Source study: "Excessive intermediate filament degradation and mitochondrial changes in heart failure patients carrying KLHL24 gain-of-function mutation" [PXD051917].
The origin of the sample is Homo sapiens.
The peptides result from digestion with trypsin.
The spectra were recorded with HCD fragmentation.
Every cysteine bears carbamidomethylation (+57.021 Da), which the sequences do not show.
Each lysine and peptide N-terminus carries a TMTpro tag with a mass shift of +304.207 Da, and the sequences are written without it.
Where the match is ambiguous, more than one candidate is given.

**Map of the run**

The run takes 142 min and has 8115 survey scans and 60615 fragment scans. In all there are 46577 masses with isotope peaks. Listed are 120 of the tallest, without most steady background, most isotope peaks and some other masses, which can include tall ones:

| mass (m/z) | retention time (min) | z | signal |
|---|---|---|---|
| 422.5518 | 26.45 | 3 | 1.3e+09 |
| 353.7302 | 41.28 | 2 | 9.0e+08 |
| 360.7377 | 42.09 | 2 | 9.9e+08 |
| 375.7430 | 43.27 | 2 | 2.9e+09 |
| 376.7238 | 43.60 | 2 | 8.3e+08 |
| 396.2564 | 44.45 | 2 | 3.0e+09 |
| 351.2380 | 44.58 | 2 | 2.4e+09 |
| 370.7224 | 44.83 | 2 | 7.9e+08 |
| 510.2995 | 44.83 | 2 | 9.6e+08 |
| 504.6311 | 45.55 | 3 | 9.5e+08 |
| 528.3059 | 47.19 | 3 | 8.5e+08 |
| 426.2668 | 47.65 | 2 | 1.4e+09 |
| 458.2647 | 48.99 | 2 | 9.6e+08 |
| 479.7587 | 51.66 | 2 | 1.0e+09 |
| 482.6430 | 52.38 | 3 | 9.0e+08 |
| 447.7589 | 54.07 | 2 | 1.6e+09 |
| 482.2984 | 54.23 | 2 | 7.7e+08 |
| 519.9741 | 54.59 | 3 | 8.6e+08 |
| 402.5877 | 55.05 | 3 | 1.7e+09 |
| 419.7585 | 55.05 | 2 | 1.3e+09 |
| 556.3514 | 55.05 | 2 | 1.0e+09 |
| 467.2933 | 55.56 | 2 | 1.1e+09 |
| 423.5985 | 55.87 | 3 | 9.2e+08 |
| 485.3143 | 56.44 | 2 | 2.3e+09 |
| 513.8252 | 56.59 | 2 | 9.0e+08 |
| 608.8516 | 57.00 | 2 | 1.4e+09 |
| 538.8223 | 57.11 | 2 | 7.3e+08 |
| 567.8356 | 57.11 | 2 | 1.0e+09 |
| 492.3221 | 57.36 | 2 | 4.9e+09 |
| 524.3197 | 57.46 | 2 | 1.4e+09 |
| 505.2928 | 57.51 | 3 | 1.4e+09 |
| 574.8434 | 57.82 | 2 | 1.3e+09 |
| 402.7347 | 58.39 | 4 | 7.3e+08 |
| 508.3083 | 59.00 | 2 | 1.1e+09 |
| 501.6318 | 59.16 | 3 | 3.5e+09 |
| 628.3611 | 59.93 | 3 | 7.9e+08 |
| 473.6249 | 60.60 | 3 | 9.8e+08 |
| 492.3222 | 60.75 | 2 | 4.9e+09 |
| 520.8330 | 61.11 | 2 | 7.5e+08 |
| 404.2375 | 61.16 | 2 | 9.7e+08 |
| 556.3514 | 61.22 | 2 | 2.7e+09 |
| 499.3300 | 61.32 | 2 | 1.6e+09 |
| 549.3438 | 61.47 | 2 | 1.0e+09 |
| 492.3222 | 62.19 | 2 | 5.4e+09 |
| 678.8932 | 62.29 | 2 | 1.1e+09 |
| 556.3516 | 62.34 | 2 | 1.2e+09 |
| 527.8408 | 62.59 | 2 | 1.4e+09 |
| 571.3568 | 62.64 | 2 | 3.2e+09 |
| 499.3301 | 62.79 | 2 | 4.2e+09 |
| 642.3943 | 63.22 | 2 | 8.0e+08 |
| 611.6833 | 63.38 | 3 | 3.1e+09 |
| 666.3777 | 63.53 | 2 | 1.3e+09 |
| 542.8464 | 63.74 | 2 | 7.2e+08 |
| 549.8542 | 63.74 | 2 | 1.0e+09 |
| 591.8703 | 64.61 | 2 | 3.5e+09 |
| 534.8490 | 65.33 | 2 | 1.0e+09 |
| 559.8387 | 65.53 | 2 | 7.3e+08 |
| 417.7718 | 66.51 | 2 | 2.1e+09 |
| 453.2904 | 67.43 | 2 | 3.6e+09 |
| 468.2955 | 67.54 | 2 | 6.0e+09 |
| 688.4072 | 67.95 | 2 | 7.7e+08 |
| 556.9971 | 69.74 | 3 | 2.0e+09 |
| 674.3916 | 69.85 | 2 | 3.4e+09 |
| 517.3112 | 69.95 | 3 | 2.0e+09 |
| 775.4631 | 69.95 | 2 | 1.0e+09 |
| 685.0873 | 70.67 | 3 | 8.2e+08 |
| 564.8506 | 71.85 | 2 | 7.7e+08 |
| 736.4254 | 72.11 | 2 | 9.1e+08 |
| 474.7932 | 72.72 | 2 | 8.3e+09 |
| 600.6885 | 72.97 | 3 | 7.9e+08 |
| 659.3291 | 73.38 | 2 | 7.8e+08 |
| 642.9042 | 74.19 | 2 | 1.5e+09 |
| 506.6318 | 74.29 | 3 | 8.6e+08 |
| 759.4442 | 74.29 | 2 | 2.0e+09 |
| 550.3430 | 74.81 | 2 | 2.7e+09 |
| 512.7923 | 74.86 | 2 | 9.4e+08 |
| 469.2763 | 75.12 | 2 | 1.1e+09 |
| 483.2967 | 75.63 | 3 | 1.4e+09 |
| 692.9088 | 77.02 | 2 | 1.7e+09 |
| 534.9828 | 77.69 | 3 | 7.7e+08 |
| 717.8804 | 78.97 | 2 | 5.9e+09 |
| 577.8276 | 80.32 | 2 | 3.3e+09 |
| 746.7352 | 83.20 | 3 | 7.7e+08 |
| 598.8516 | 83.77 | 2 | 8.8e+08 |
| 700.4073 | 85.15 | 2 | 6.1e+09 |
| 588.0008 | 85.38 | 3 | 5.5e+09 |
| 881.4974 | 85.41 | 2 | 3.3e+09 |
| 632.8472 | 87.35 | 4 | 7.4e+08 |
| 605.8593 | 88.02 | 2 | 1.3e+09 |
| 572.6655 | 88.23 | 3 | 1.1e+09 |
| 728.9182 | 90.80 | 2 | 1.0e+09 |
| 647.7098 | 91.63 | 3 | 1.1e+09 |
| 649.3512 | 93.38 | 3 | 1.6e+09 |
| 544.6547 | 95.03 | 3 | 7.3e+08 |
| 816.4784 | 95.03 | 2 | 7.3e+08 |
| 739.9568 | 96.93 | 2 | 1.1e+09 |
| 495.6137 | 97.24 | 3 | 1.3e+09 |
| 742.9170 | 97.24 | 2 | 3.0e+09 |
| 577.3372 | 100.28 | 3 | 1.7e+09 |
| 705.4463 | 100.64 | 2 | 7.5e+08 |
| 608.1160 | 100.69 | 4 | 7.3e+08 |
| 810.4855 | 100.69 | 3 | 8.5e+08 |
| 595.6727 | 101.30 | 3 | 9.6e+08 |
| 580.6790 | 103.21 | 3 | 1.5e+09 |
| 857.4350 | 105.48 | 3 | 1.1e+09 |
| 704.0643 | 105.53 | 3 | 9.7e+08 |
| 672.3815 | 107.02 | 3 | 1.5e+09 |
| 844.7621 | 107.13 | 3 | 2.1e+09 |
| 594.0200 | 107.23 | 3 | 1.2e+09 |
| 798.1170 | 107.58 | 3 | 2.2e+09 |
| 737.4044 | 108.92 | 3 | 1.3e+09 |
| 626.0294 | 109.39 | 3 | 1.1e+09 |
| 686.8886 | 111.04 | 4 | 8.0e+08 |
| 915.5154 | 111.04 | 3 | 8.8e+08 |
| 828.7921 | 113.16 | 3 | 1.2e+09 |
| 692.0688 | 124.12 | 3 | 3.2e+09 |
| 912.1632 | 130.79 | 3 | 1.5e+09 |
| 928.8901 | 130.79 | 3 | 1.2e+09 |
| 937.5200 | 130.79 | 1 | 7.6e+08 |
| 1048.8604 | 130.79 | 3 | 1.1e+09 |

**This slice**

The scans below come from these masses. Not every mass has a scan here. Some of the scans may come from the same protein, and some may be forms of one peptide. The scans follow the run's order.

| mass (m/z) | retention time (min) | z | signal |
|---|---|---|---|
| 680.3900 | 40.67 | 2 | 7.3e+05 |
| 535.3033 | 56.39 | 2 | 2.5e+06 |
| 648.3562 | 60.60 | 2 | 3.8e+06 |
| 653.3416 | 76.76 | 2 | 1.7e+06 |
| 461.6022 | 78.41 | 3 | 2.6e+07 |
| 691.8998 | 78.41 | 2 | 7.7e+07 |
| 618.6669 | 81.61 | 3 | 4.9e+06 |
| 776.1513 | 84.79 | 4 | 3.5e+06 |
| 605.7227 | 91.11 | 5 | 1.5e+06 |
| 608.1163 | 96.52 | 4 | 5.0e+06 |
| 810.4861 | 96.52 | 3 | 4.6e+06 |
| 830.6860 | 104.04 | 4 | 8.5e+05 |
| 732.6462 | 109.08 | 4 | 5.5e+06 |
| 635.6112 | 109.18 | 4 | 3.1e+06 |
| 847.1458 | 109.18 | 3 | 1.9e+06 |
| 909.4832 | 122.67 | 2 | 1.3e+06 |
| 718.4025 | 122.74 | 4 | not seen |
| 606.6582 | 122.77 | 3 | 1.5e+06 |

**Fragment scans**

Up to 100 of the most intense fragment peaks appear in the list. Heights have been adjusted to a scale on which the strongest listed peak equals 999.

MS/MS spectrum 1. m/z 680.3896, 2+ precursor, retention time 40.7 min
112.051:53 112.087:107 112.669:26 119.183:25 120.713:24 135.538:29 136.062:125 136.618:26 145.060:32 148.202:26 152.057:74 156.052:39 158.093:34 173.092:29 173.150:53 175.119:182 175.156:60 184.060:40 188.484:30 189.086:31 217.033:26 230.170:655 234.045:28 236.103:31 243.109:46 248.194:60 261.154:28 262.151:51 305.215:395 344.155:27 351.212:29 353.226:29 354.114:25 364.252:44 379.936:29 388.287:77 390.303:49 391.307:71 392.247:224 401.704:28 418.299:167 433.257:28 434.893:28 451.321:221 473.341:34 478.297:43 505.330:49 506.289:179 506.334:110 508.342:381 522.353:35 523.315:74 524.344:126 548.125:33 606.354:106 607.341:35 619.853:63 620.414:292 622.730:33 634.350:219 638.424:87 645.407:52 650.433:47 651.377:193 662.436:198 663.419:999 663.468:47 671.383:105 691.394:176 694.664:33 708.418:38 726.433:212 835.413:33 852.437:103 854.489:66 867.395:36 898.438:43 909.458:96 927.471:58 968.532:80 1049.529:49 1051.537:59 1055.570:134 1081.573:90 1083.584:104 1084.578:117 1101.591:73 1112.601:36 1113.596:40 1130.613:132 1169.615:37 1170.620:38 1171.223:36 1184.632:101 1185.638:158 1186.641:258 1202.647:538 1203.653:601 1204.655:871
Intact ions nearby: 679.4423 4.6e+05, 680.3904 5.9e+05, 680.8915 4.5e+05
Fragment matches: none
Likeliest peptide: none found

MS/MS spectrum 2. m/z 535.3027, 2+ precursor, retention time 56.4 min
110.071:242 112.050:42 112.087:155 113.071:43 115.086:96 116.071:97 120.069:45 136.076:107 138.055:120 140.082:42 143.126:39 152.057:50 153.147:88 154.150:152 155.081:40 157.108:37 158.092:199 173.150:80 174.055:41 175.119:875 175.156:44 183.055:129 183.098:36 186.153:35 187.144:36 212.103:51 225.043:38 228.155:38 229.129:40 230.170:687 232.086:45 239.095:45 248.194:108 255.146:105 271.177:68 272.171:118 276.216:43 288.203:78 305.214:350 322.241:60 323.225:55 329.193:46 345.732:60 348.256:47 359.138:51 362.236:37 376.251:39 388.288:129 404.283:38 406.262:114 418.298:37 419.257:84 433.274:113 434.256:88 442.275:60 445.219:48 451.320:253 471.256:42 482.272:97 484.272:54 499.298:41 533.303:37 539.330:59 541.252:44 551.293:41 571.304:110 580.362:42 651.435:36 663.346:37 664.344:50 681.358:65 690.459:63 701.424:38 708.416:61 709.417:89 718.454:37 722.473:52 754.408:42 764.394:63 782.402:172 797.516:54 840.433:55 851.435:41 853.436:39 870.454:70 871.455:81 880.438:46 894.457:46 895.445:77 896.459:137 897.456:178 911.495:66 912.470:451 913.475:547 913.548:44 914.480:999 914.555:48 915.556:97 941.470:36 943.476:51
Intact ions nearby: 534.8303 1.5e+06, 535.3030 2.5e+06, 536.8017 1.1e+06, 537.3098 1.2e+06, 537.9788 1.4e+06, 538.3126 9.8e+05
Fragment matches:
- 112.087: immonium R-NH3
- 157.108: y1-H2O
- 158.092: y1-NH3
- 175.119: y1
- 271.177: y2-NH3
- 288.203: y2
- 305.214: tag ion
- 406.262: b1
- 533.303: y5
- 663.346: b4-H2O
- 664.344: y6
- 681.358: b4
- 754.408: a5
- 764.394: b5-H2O
- 782.402: b5
Likeliest peptide: TMGSTIR
Estimated confidence: 0.98
Source protein: DENN domain-containing protein 5A (DENND5A, Q6IQ26)

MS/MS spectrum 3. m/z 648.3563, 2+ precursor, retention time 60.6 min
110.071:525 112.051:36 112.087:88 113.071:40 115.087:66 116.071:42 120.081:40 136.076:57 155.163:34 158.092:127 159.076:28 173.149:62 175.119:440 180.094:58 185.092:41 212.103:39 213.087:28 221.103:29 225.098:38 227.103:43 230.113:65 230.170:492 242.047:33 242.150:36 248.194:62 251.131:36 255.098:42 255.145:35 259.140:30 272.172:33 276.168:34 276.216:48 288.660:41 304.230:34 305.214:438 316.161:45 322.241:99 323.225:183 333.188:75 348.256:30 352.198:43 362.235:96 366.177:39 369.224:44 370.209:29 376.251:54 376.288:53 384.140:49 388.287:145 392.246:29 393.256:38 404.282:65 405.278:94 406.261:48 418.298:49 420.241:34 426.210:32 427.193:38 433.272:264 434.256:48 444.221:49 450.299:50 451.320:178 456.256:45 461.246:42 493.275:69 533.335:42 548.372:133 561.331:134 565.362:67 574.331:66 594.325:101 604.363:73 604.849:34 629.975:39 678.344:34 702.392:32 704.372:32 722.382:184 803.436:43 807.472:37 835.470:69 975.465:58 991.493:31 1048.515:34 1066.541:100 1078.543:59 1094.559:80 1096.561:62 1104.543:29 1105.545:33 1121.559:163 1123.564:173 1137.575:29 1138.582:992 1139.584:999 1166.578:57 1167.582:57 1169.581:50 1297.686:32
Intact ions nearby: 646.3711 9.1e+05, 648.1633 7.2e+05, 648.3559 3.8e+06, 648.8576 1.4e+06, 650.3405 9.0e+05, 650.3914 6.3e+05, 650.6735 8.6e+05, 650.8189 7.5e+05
Fragment matches:
- 112.087: immonium R-NH3
- 158.092: y1-NH3
- 175.119: y1
- 259.140: y2-NH3
- 276.168: y2
- 305.214: tag ion
- 316.161: y3-NH3
- 333.188: y3
- 362.235: b1
- 444.221: y4-NH3
- 461.246: y4
- 493.275: b2
- 574.331: y5
- 594.325: b3
- 702.392: y6
- 704.372: b4-H2O
- 722.382: b4
- 803.436: y7
- 807.472: a5
- 835.470: b5
Likeliest peptide: GMTQLQGTR
Estimated confidence: 0.99
Source protein: Collagen alpha-3(VI) chain (COL6A3, P12111)

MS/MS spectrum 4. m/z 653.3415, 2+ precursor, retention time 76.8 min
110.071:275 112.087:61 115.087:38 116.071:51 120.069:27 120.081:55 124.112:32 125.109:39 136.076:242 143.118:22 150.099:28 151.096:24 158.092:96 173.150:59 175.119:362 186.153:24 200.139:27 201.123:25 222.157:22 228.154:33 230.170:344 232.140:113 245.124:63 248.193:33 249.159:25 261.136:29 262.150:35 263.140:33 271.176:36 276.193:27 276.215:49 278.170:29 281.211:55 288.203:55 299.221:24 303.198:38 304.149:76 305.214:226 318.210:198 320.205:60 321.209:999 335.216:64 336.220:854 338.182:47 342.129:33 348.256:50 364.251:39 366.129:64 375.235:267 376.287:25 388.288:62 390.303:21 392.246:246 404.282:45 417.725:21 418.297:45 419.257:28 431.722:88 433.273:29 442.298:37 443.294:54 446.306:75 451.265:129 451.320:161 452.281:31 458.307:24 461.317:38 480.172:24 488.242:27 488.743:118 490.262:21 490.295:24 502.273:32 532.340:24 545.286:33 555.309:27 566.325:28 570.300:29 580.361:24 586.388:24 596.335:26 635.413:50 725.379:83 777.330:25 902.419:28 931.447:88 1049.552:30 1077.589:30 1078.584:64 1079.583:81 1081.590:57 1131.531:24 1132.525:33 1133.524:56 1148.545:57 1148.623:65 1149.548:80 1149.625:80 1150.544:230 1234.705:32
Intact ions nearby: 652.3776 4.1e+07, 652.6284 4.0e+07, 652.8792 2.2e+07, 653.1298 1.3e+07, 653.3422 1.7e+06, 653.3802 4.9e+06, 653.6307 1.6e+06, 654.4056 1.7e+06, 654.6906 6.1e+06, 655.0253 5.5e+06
Fragment matches:
- 112.087: immonium R-NH3
- 120.081: immonium F
- 136.076: immonium Y
- 158.092: y1-NH3
- 175.119: y1
- 245.124: y2-NH3
- 262.150: y2
- 305.214: tag ion
- 375.235: y3
- 452.281: b1
- 490.262: y4
- 566.325: b2
- 931.447: b5
Likeliest peptide: FNSYDISR
Estimated confidence: 0.98
Source protein: DENN domain-containing protein 5A (DENND5A, Q6IQ26)

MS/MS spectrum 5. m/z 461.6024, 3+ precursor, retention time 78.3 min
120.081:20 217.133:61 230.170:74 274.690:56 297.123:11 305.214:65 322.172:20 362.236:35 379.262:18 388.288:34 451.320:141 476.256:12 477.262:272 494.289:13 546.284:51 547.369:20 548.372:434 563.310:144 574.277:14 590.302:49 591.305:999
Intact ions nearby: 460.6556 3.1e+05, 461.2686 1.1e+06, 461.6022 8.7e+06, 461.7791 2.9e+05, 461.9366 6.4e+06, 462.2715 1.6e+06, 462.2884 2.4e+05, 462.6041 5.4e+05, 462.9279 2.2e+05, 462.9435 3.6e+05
Fragment matches:
- 120.081: immonium F
- 274.690: y2(2+)
- 305.214: tag ion
- 362.236: b1
- 451.320: y1
- 477.262: b2
- 548.372: y2
- 563.310: a3
- 574.277: b3-NH3
- 591.305: b3
Likeliest peptide: GDNPFPK
Estimated confidence: 0.99
Source protein: Aldo-keto reductase family 1 member A1 (AKR1A1, P14550)

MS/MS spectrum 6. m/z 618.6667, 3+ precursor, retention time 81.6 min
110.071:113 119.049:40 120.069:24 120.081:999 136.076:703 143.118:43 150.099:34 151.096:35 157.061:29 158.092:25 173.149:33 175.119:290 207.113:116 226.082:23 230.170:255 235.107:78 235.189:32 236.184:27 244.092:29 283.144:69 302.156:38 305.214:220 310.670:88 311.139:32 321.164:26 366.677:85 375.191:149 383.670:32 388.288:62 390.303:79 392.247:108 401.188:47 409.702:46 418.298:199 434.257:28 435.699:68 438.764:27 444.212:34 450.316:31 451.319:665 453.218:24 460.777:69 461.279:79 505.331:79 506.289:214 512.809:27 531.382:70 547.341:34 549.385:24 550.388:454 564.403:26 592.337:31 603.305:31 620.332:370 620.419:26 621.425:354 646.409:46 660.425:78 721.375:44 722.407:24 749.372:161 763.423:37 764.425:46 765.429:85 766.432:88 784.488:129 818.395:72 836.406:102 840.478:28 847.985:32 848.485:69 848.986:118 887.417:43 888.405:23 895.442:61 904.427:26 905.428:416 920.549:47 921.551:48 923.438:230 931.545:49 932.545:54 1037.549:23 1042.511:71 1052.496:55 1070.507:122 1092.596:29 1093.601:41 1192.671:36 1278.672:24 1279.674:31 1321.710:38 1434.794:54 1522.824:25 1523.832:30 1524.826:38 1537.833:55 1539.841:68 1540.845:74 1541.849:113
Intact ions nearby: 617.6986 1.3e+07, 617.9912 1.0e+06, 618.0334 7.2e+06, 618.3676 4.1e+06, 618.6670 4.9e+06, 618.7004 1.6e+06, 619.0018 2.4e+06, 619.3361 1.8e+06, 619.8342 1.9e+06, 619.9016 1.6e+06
Fragment matches:
- 120.081: immonium F
- 136.076: immonium Y
- 207.113: internal SF-CO
- 226.082: internal NE-H2O
- 235.107: internal SF
- 244.092: internal NE
- 283.144: internal FY-CO
- 305.214: tag ion
- 311.139: internal FY
- 392.247: b1
- 451.319: y1
- 506.289: b2
- 550.388: y2
- 592.337: a3
- 603.305: b3-NH3
- 620.332: b3
- 621.425: y3
- 721.375: a4
- 749.372: b4
- 784.488: y4
- 818.395: b5-H2O
- 836.406: b5
- 895.442: a6
- 905.428: b6-H2O
- 923.438: b6
- 1042.511: a7
- 1052.496: b7-H2O
- 1070.507: b7
Likeliest peptide: SNNESSFYAVK
Estimated confidence: 0.99
Source protein: Pre-mRNA-processing factor 39 (PRPF39, Q86UA1)
Probable co-eluting peptide: IIEVGDTPKDR/3 at m/z 617.70, with y1 175.119, b2 531.382, b3 660.425, y5 920.549, b6 931.545, y7 1092.596

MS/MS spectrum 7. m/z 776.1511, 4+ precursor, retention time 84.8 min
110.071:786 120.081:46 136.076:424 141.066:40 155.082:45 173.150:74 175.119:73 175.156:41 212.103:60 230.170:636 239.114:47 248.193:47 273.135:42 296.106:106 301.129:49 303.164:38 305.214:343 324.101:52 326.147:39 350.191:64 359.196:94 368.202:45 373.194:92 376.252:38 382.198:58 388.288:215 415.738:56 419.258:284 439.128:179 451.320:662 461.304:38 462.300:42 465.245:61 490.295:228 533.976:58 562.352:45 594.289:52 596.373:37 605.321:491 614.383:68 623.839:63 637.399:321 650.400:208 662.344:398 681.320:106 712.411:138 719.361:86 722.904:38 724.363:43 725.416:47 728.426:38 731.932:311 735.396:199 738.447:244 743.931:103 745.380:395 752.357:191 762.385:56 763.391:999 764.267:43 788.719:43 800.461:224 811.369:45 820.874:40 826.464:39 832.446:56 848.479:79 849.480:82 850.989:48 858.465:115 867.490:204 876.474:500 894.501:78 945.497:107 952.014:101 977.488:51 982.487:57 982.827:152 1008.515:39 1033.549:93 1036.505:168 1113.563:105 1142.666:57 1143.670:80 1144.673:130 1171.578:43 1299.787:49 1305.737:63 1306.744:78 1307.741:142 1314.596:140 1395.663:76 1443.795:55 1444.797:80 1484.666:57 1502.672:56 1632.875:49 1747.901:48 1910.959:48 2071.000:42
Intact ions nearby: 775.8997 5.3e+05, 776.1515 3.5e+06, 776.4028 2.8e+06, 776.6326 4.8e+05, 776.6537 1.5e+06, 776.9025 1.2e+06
Fragment matches:
- 110.071: immonium H
- 136.076: immonium Y
- 239.114: internal TH
- 273.135: internal HY-CO
- 296.106: internal CY-CO
- 301.129: internal HY
- 305.214: tag ion
- 324.101: internal CY
- 326.147: internal STH
- 419.258: b1
- 439.128: internal CYD
- 451.320: y1
- 462.300: a2
- 490.295: b2
- 533.976: y7(3+)
- 562.352: internal KE
- 596.373: internal YK
- 605.321: b3
- 637.399: y2
- 650.400: y5(2+)
- 662.344: b4
- 725.416: internal YKE
- 731.932: y6(2+)
- 735.396: a5
- 738.447: y3
- 745.380: b5-H2O
- 763.391: b5
- 788.719: b15(3+)
- 800.461: y7(2+)
- 811.369: b12-H2O(2+)
- 826.464: internal YKET
- 848.479: a6
- 849.480: y4-H2O
- 850.989: y8(2+)
- 858.465: b6-H2O
- 867.490: y4
- 876.474: b6
- 894.501: y9(2+)
- 952.014: y10(2+)
- 1008.515: a7
- 1033.549: y11(2+)
- 1036.505: b7
- 1113.563: y12(2+)
- 1299.787: y5
- 1314.596: b9
- 1484.666: b11-H2O
- 1502.672: b11
Likeliest peptide: NADGTICYDSTHYKETWK
Estimated confidence: 0.99
Source protein: Aldo-keto reductase family 1 member A1 (AKR1A1, P14550)

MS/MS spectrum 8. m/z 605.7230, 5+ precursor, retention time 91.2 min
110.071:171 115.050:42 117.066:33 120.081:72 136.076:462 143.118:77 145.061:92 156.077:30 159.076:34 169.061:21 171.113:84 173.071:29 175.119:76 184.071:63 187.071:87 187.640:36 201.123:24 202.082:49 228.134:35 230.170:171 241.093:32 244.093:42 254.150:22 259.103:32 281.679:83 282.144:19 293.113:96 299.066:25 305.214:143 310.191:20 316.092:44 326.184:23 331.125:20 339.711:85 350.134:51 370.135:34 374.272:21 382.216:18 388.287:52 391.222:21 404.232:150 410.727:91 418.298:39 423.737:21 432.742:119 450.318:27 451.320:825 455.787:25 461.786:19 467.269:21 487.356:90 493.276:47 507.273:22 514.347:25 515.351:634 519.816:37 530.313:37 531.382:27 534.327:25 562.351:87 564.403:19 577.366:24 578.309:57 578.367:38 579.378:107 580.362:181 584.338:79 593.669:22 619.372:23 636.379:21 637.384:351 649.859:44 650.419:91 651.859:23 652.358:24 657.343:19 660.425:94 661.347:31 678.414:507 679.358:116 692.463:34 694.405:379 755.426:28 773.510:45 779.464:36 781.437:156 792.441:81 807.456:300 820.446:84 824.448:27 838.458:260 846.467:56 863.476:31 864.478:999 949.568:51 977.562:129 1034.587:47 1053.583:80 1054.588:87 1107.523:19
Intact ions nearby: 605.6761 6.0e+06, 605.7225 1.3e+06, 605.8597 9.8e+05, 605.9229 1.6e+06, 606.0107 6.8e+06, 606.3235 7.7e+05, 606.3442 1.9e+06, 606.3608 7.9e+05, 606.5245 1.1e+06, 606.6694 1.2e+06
Fragment matches:
- 110.071: immonium H
- 120.081: immonium F
- 136.076: immonium Y
- 175.119: y1
- 305.214: tag ion
- 418.298: b1
- 455.787: b5(2+)
- 461.786: y5(2+)
- 519.816: b6(2+)
- 530.313: y6(2+)
- 531.382: b2
- 584.338: b7(2+)
- 649.859: b8(2+)
- 651.859: y8(2+)
- 652.358: y8(2+) M+1
- 660.425: b3
- 773.510: b4
- 1107.523: b15-H2O(2+)
Likeliest peptide: IIEIHQEMFNYNEHEVSKR
Estimated confidence: 0.90
Source protein: Pre-mRNA-processing factor 39 (PRPF39, Q86UA1)
Probable co-eluting peptide: PLYEGLGSGGEK/3 at m/z 605.68, with y1 451.320, b2 515.351, y2 580.362, y3 637.384, b3 678.414, y4 694.405, y5 781.437, b4 807.456, y6 838.458, b5 864.478, b6 977.562, b7 1034.587

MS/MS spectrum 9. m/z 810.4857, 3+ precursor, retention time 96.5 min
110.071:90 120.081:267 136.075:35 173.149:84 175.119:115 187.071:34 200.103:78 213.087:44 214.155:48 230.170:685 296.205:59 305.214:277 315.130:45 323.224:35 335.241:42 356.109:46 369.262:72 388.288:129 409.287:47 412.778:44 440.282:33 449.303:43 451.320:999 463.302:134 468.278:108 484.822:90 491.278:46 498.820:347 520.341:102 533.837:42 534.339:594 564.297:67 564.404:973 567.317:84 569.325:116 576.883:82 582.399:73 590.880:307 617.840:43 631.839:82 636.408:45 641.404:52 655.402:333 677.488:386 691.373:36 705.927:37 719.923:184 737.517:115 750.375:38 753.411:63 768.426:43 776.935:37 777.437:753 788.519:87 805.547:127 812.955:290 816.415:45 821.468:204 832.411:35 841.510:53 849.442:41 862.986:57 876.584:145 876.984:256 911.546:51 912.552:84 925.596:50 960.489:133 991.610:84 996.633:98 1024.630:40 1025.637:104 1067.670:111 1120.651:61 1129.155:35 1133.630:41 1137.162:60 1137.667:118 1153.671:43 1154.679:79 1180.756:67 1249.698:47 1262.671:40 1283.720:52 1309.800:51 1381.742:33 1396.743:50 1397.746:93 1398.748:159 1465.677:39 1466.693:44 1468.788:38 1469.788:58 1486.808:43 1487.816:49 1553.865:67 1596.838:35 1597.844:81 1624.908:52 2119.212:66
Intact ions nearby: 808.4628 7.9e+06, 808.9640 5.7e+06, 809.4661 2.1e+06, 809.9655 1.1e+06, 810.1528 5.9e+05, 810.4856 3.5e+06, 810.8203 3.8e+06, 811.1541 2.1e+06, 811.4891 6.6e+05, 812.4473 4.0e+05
Fragment matches:
- 187.071: internal DA
- 200.103: internal AQ
- 305.214: tag ion
- 315.130: internal DAQ
- 369.262: b1(2+)
- 412.778: b2(2+)
- 451.320: y1
- 463.302: b3(2+)
- 498.820: b4(2+)
- 534.339: b5(2+)
- 564.404: y2
- 590.880: b6(2+)
- 655.402: b7(2+)
- 677.488: y3
- 719.923: b8(2+)
- 737.517: b1
- 768.426: b9-H2O(2+)
- 777.437: b9(2+)
- 788.519: y4-NH3
- 805.547: y4
- 812.955: b10(2+)
- 876.584: y5
- 876.984: b11(2+)
- 925.596: b3
- 991.610: y6
- 996.633: b4
- 1067.670: b5
- 1120.651: y7
- 1180.756: b6
- 1249.698: y8
- 1309.800: b7
- 1487.816: y11-NH3
- 1553.865: b9
- 1624.908: b10
Likeliest peptide: KSTAALEEDAQILK
Estimated confidence: 0.99
Source protein: Rho guanine nucleotide exchange factor 7 (ARHGEF7, Q14155) (or a close relative)

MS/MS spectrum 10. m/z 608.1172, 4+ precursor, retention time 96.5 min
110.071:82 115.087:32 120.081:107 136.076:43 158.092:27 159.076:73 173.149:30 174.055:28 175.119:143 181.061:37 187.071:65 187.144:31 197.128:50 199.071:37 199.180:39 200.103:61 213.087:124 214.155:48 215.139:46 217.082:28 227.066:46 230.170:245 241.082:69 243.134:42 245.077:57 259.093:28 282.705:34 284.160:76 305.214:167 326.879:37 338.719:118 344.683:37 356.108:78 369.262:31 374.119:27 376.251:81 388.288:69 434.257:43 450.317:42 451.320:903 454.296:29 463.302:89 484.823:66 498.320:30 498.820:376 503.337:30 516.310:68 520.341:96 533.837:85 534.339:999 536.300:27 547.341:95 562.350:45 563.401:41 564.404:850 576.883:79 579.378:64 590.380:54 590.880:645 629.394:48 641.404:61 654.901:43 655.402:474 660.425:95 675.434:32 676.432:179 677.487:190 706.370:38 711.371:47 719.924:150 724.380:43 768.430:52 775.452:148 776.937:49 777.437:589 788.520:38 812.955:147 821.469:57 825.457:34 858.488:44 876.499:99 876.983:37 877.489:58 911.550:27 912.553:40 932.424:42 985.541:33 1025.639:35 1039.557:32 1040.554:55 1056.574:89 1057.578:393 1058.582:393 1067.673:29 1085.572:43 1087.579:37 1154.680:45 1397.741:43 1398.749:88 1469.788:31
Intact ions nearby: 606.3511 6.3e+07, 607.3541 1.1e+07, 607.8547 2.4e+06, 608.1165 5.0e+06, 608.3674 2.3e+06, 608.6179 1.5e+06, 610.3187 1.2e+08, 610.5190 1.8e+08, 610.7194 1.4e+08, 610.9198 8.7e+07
The same neutral mass as scan 9, at another charge and at about the same time. The peaks in common include that scan's b7(2+), b8(2+), b9(2+), b10(2+), b11(2+), y1, y2 and y3.
Fragment matches:
- 159.076: internal DA-CO
- 187.071: internal DA
- 200.103: internal AQ
- 215.139: internal LE-CO
- 217.082: internal ED-CO
- 227.066: internal ED-H2O
- 241.082: internal EE-H2O
- 243.134: internal LE
- 245.077: internal ED
- 259.093: internal EE
- 282.705: y2(2+)
- 305.214: tag ion
- 356.108: internal EED-H2O
- 369.262: b1(2+)
- 374.119: internal EED
- 451.320: y1
- 454.296: b3-H2O(2+)
- 463.302: b3(2+)
- 498.820: b4(2+)
- 534.339: b5(2+)
- 564.404: y2
- 590.880: b6(2+)
- 655.402: b7(2+)
- 677.487: y3
- 719.924: b8(2+)
- 768.430: b9-H2O(2+)
- 777.437: b9(2+)
- 788.520: y4-NH3
- 812.955: b10(2+)
- 876.983: b11(2+)
- 877.489: b11(2+) M+1
- 1067.673: b5
Likeliest peptide: KSTAALEEDAQILK
Estimated confidence: 0.99
Source protein: Rho guanine nucleotide exchange factor 7 (ARHGEF7, Q14155) (or a close relative)

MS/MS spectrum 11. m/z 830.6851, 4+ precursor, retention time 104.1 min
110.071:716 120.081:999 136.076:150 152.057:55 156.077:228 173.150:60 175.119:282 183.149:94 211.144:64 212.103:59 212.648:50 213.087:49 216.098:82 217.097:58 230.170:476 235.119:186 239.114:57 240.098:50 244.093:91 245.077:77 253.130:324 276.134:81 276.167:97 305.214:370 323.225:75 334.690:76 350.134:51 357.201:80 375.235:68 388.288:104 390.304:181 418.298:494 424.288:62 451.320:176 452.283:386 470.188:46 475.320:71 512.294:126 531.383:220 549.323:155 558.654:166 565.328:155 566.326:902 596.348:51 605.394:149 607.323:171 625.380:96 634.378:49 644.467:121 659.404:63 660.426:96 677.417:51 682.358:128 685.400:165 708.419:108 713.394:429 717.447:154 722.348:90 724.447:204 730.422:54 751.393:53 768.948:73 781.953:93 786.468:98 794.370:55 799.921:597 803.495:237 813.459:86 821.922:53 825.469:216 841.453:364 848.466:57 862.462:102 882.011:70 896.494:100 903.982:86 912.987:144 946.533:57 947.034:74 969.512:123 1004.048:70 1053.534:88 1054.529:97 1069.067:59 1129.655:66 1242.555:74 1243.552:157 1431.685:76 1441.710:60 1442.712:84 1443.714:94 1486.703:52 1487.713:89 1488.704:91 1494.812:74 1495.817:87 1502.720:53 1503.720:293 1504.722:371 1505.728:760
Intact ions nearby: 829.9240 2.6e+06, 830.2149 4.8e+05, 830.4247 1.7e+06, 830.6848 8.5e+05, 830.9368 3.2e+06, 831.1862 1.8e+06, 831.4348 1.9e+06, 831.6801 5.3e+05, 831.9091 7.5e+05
Fragment matches:
- 110.071: immonium H
- 120.081: immonium F
- 175.119: y1
- 276.167: y2
- 305.214: tag ion
- 375.235: y3
- 424.288: a1
- 452.283: b1
- 512.294: y4
- 566.326: b2
- 625.380: y5
- 685.400: a3
- 708.419: y10(2+)
- 713.394: b3
- 724.447: y6
- 781.953: y11(2+)
- 813.459: a4
- 825.469: y12(2+)
- 841.453: b4
- 882.011: y13(2+)
- 896.494: y8
- 946.533: y14(2+)
- 947.034: y14(2+) M+1
- 969.512: b5
- 1004.048: y15(2+)
- 1053.534: b6-NH3
- 1054.529: b6-NH3 M+1
Likeliest peptide: FNFQQTNEDELSFSKGDVIHVTR
Estimated confidence: 0.99
Source protein: Rho guanine nucleotide exchange factor 7 (ARHGEF7, Q14155)

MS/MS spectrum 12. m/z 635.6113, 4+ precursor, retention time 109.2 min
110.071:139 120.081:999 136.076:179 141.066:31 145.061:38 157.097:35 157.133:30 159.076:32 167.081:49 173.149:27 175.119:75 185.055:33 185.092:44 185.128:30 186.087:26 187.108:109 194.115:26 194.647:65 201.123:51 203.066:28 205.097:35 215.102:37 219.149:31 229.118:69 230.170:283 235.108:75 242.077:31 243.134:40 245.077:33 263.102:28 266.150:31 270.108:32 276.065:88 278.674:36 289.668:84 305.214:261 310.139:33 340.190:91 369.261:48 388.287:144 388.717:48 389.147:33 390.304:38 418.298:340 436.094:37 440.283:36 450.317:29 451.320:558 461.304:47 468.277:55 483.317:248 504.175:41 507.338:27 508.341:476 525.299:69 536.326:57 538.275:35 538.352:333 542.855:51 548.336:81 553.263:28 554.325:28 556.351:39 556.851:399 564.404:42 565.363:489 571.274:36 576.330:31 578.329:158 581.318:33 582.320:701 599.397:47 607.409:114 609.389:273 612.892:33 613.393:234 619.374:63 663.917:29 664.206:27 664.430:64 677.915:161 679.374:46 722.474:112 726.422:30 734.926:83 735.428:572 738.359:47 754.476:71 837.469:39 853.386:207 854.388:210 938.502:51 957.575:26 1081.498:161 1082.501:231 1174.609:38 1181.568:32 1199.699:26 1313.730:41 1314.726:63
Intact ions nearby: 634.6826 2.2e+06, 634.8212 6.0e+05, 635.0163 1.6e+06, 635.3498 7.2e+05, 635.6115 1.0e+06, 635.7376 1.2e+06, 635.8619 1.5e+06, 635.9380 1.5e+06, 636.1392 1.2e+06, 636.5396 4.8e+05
Fragment matches:
- 120.081: immonium F
- 305.214: tag ion
- 369.261: b1(2+)
- 451.320: y1
- 483.317: b3(2+)
- 548.336: y2-NH3
- 556.851: b4(2+)
- 565.363: y2
- 613.393: b5(2+)
- 664.430: y3
- 677.915: b6(2+)
- 726.422: b7-H2O(2+)
- 735.428: b7(2+)
- 837.469: b9(2+)
- 938.502: b11(2+)
Likeliest peptide: KVEFLEDFGSDVNK
Estimated confidence: 0.99
Source protein: Pre-mRNA-processing factor 39 (PRPF39, Q86UA1)
Probable co-eluting peptide: YGGPPPDSVYSGQQPSVGTEIFVGK/5 at m/z 635.74, with y2 508.341, b2 525.299, b3 582.320, y3 607.409, b4 679.374, y4 754.476, b9 1174.609

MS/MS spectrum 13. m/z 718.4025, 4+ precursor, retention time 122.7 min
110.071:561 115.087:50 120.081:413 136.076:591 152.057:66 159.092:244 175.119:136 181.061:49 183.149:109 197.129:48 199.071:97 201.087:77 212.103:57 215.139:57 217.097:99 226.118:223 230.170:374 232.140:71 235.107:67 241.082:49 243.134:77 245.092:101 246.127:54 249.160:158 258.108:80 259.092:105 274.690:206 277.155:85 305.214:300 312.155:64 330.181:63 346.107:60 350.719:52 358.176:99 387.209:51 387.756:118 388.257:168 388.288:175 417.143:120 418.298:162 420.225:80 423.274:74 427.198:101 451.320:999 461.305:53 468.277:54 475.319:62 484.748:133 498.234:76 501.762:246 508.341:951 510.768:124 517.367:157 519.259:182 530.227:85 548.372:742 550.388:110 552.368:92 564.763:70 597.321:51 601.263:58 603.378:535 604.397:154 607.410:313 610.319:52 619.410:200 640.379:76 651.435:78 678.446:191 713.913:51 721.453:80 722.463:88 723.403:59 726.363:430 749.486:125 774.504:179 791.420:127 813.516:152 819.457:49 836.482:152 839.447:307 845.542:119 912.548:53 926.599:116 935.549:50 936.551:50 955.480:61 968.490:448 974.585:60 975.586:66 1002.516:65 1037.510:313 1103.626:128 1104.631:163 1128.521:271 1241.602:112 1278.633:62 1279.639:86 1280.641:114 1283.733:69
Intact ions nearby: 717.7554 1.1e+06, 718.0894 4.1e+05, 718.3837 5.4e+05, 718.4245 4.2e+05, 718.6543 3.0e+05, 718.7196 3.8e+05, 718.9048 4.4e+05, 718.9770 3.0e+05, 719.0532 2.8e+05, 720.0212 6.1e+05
Fragment matches:
- 159.092: immonium W
- 274.690: y2(2+)
- 305.214: tag ion
- 418.298: b1
- 451.320: y1
- 475.319: b2
- 548.372: y2
- 603.378: b3
- 813.516: b5
- 926.599: b6
- 1283.733: b9
Likeliest peptide: LGQPLLNENPQLSEGWEIPK
Estimated confidence: 0.90
Source protein: Zinc finger CCHC domain-containing protein 8 (ZCCHC8, Q6NZY4)
Probable co-eluting peptide: YEELECLYAAVGK/3 at m/z 718.39, with y2 508.341, b2 597.321, y3 607.410, y4 678.446, b3 726.363, y5 749.486, b4 839.447, y6 912.548, b5 968.490, b6 1128.521, b7 1241.602

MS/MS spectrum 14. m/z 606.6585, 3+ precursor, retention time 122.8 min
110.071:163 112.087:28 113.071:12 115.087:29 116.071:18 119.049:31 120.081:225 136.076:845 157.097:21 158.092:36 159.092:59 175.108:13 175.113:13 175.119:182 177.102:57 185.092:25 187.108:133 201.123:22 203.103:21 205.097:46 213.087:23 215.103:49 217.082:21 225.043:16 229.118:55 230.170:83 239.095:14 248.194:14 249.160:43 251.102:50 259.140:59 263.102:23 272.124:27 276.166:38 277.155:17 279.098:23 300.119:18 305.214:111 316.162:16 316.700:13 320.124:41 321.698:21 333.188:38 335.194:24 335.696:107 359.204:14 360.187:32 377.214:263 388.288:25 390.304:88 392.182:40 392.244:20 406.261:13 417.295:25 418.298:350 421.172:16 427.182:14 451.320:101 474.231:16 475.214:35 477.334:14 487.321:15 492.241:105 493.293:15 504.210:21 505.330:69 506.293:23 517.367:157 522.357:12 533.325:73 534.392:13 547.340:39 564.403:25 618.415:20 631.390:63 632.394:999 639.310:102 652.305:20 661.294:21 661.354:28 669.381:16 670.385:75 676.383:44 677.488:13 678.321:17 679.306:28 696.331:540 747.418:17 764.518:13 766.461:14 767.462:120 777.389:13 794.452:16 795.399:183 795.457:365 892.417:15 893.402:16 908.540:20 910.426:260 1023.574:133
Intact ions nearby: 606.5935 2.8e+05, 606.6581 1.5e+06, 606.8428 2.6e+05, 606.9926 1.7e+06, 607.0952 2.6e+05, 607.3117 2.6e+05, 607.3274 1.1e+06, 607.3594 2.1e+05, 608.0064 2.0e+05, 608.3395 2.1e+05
Fragment matches:
- 112.087: immonium R-NH3
- 120.081: immonium F
- 136.076: immonium Y
- 157.097: internal VG
- 158.092: y1-NH3
- 175.108: internal TT-CO
- 175.119: y1
- 177.102: internal GF-CO
- 185.092: internal TT-H2O
- 187.108: internal VD-CO
- 201.123: internal LD-CO
- 203.103: internal TT
- 205.097: internal GF
- 215.103: internal VD
- 217.082: internal DT
- 229.118: internal LD
- 249.160: internal YL-CO
- 251.102: internal DY-CO
- 259.140: y2-NH3
- 263.102: internal FD
- 272.124: internal DVG
- 276.166: y2
- 277.155: internal YL
- 279.098: internal DY
- 305.214: tag ion
- 320.124: internal GFD
- 359.204: y3-H2O
- 360.187: y3-NH3
- 377.214: y3
- 390.304: a1
- 392.182: internal DYL
- 418.298: b1
- 421.172: internal GFDT
- 474.231: y4-H2O
- 475.214: y4-NH3
- 492.241: y4
- 517.367: b2
- 632.394: b3
- 639.310: y5
- 678.321: y6-H2O
- 679.306: y6-NH3
- 696.331: y6
- 767.462: a4
- 777.389: y7-H2O
- 795.399: y7
- 795.457: b4
- 892.417: y8-H2O
- 893.402: y8-NH3
- 908.540: b5
- 910.426: y8
- 1023.574: b6
Likeliest peptide: LVDYLDVGFDTTR
Estimated confidence: 0.99
Source protein: Collagen alpha-3(VI) chain (COL6A3, P12111)

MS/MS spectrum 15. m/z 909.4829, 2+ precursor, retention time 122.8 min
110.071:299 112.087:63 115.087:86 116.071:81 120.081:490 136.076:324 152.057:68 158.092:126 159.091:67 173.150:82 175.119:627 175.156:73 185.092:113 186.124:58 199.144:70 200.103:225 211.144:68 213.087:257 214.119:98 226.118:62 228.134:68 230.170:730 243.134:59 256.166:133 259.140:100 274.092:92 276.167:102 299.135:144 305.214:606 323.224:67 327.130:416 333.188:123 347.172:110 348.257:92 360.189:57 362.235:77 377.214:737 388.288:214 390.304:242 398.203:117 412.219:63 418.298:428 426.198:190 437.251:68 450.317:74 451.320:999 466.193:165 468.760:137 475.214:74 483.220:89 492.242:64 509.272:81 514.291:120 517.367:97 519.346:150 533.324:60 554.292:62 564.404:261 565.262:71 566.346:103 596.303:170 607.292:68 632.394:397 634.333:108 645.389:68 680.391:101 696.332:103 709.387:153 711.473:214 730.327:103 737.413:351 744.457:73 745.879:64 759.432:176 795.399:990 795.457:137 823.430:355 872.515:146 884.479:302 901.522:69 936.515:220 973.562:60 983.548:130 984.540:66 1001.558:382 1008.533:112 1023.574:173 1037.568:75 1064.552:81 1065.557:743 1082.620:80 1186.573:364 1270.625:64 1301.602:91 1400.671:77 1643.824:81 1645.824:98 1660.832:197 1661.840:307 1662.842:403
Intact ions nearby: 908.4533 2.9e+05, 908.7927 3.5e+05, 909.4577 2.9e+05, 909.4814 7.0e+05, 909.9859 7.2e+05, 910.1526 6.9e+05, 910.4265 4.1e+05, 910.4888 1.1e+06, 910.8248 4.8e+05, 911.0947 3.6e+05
The same neutral mass as scan 14, in a different charge state and at about the same time. Recurring here: scan 14's b4, b6, y1, y2, y3, y4, y6 and y7.
Fragment matches:
- 112.087: immonium R-NH3
- 120.081: immonium F
- 136.076: immonium Y
- 158.092: y1-NH3
- 175.119: y1
- 259.140: y2-NH3
- 276.167: y2
- 305.214: tag ion
- 360.189: y3-NH3
- 377.214: y3
- 390.304: a1
- 398.203: y7(2+)
- 418.298: b1
- 475.214: y4-NH3
- 492.242: y4
- 517.367: b2
- 632.394: b3
- 696.332: y6
- 795.399: y7
- 795.457: b4
- 1023.574: b6
- 1186.573: y10
- 1301.602: y11
- 1400.671: y12
Likeliest peptide: LVDYLDVGFDTTR
Estimated confidence: 0.99
Source protein: Collagen alpha-3(VI) chain (COL6A3, P12111)
Probable co-eluting peptide: GM(+15.99)SLNLEPDNVGVVVFGNDK/3 at m/z 910.15, with y1 451.320, b2 509.272, y2 566.346, b3 596.303, y3 680.391, b4 709.387, y4 737.413, b5 823.430, y5 884.479, b6 936.515, y6 983.548, b7 1065.557, y7 1082.620

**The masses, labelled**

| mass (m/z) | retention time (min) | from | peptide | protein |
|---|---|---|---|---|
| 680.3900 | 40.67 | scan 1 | unknown | - |
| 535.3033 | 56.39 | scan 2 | TMGSTIR | DENND5A |
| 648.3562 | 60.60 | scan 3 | GMTQLQGTR | COL6A3 |
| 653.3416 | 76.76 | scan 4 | FNSYDISR | DENND5A |
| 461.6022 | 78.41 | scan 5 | GDNPFPK | AKR1A1 |
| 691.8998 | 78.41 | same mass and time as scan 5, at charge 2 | GDNPFPK | AKR1A1 |
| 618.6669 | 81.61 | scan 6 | SNNESSFYAVK | PRPF39 |
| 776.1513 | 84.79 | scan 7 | NADGTICYDSTHYKETWK | AKR1A1 |
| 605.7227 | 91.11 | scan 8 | IIEIHQEMFNYNEHEVSKR | PRPF39 |
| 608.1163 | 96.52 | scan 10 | KSTAALEEDAQILK | ARHGEF7 (or a close relative) |
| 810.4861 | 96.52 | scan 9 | KSTAALEEDAQILK | ARHGEF7 (or a close relative) |
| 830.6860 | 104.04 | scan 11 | FNFQQTNEDELSFSKGDVIHVTR | ARHGEF7 |
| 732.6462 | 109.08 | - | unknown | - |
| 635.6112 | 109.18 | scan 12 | KVEFLEDFGSDVNK | PRPF39 |
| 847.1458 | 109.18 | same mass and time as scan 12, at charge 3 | KVEFLEDFGSDVNK | PRPF39 |
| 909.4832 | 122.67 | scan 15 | LVDYLDVGFDTTR | COL6A3 |
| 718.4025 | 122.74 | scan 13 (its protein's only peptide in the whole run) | LGQPLLNENPQLSEGWEIPK | ZCCHC8 (rests on one peptide) |
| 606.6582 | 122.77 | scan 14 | LVDYLDVGFDTTR | COL6A3 |

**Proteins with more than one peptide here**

- Scans 2 and 4: 2 peptides of DENN domain-containing protein 5A (DENND5A, Q6IQ26). These scans cover residues 191-198 and 725-731 of its 1287 residues.
- Scans 3, 14 and 15: 2 peptides of Collagen alpha-3(VI) chain (COL6A3, P12111). These scans cover residues 1258-1270 and 2705-2713 of its 3177 residues.
- Scans 5 and 7: 2 peptides of Aldo-keto reductase family 1 member A1 (AKR1A1, P14550). These scans cover residues 121-145 of its 325 residues.
- Scans 6, 8 and 12: 3 peptides of Pre-mRNA-processing factor 39 (PRPF39, Q86UA1). These scans cover residues 313-331, 487-497 and 573-586 of its 669 residues.
- Scans 9, 10 and 11: 2 peptides of Rho guanine nucleotide exchange factor 7 (ARHGEF7, Q14155). These scans cover residues 193-215 and 702-715 of its 803 residues. 1 of the peptides could also come from a close relative.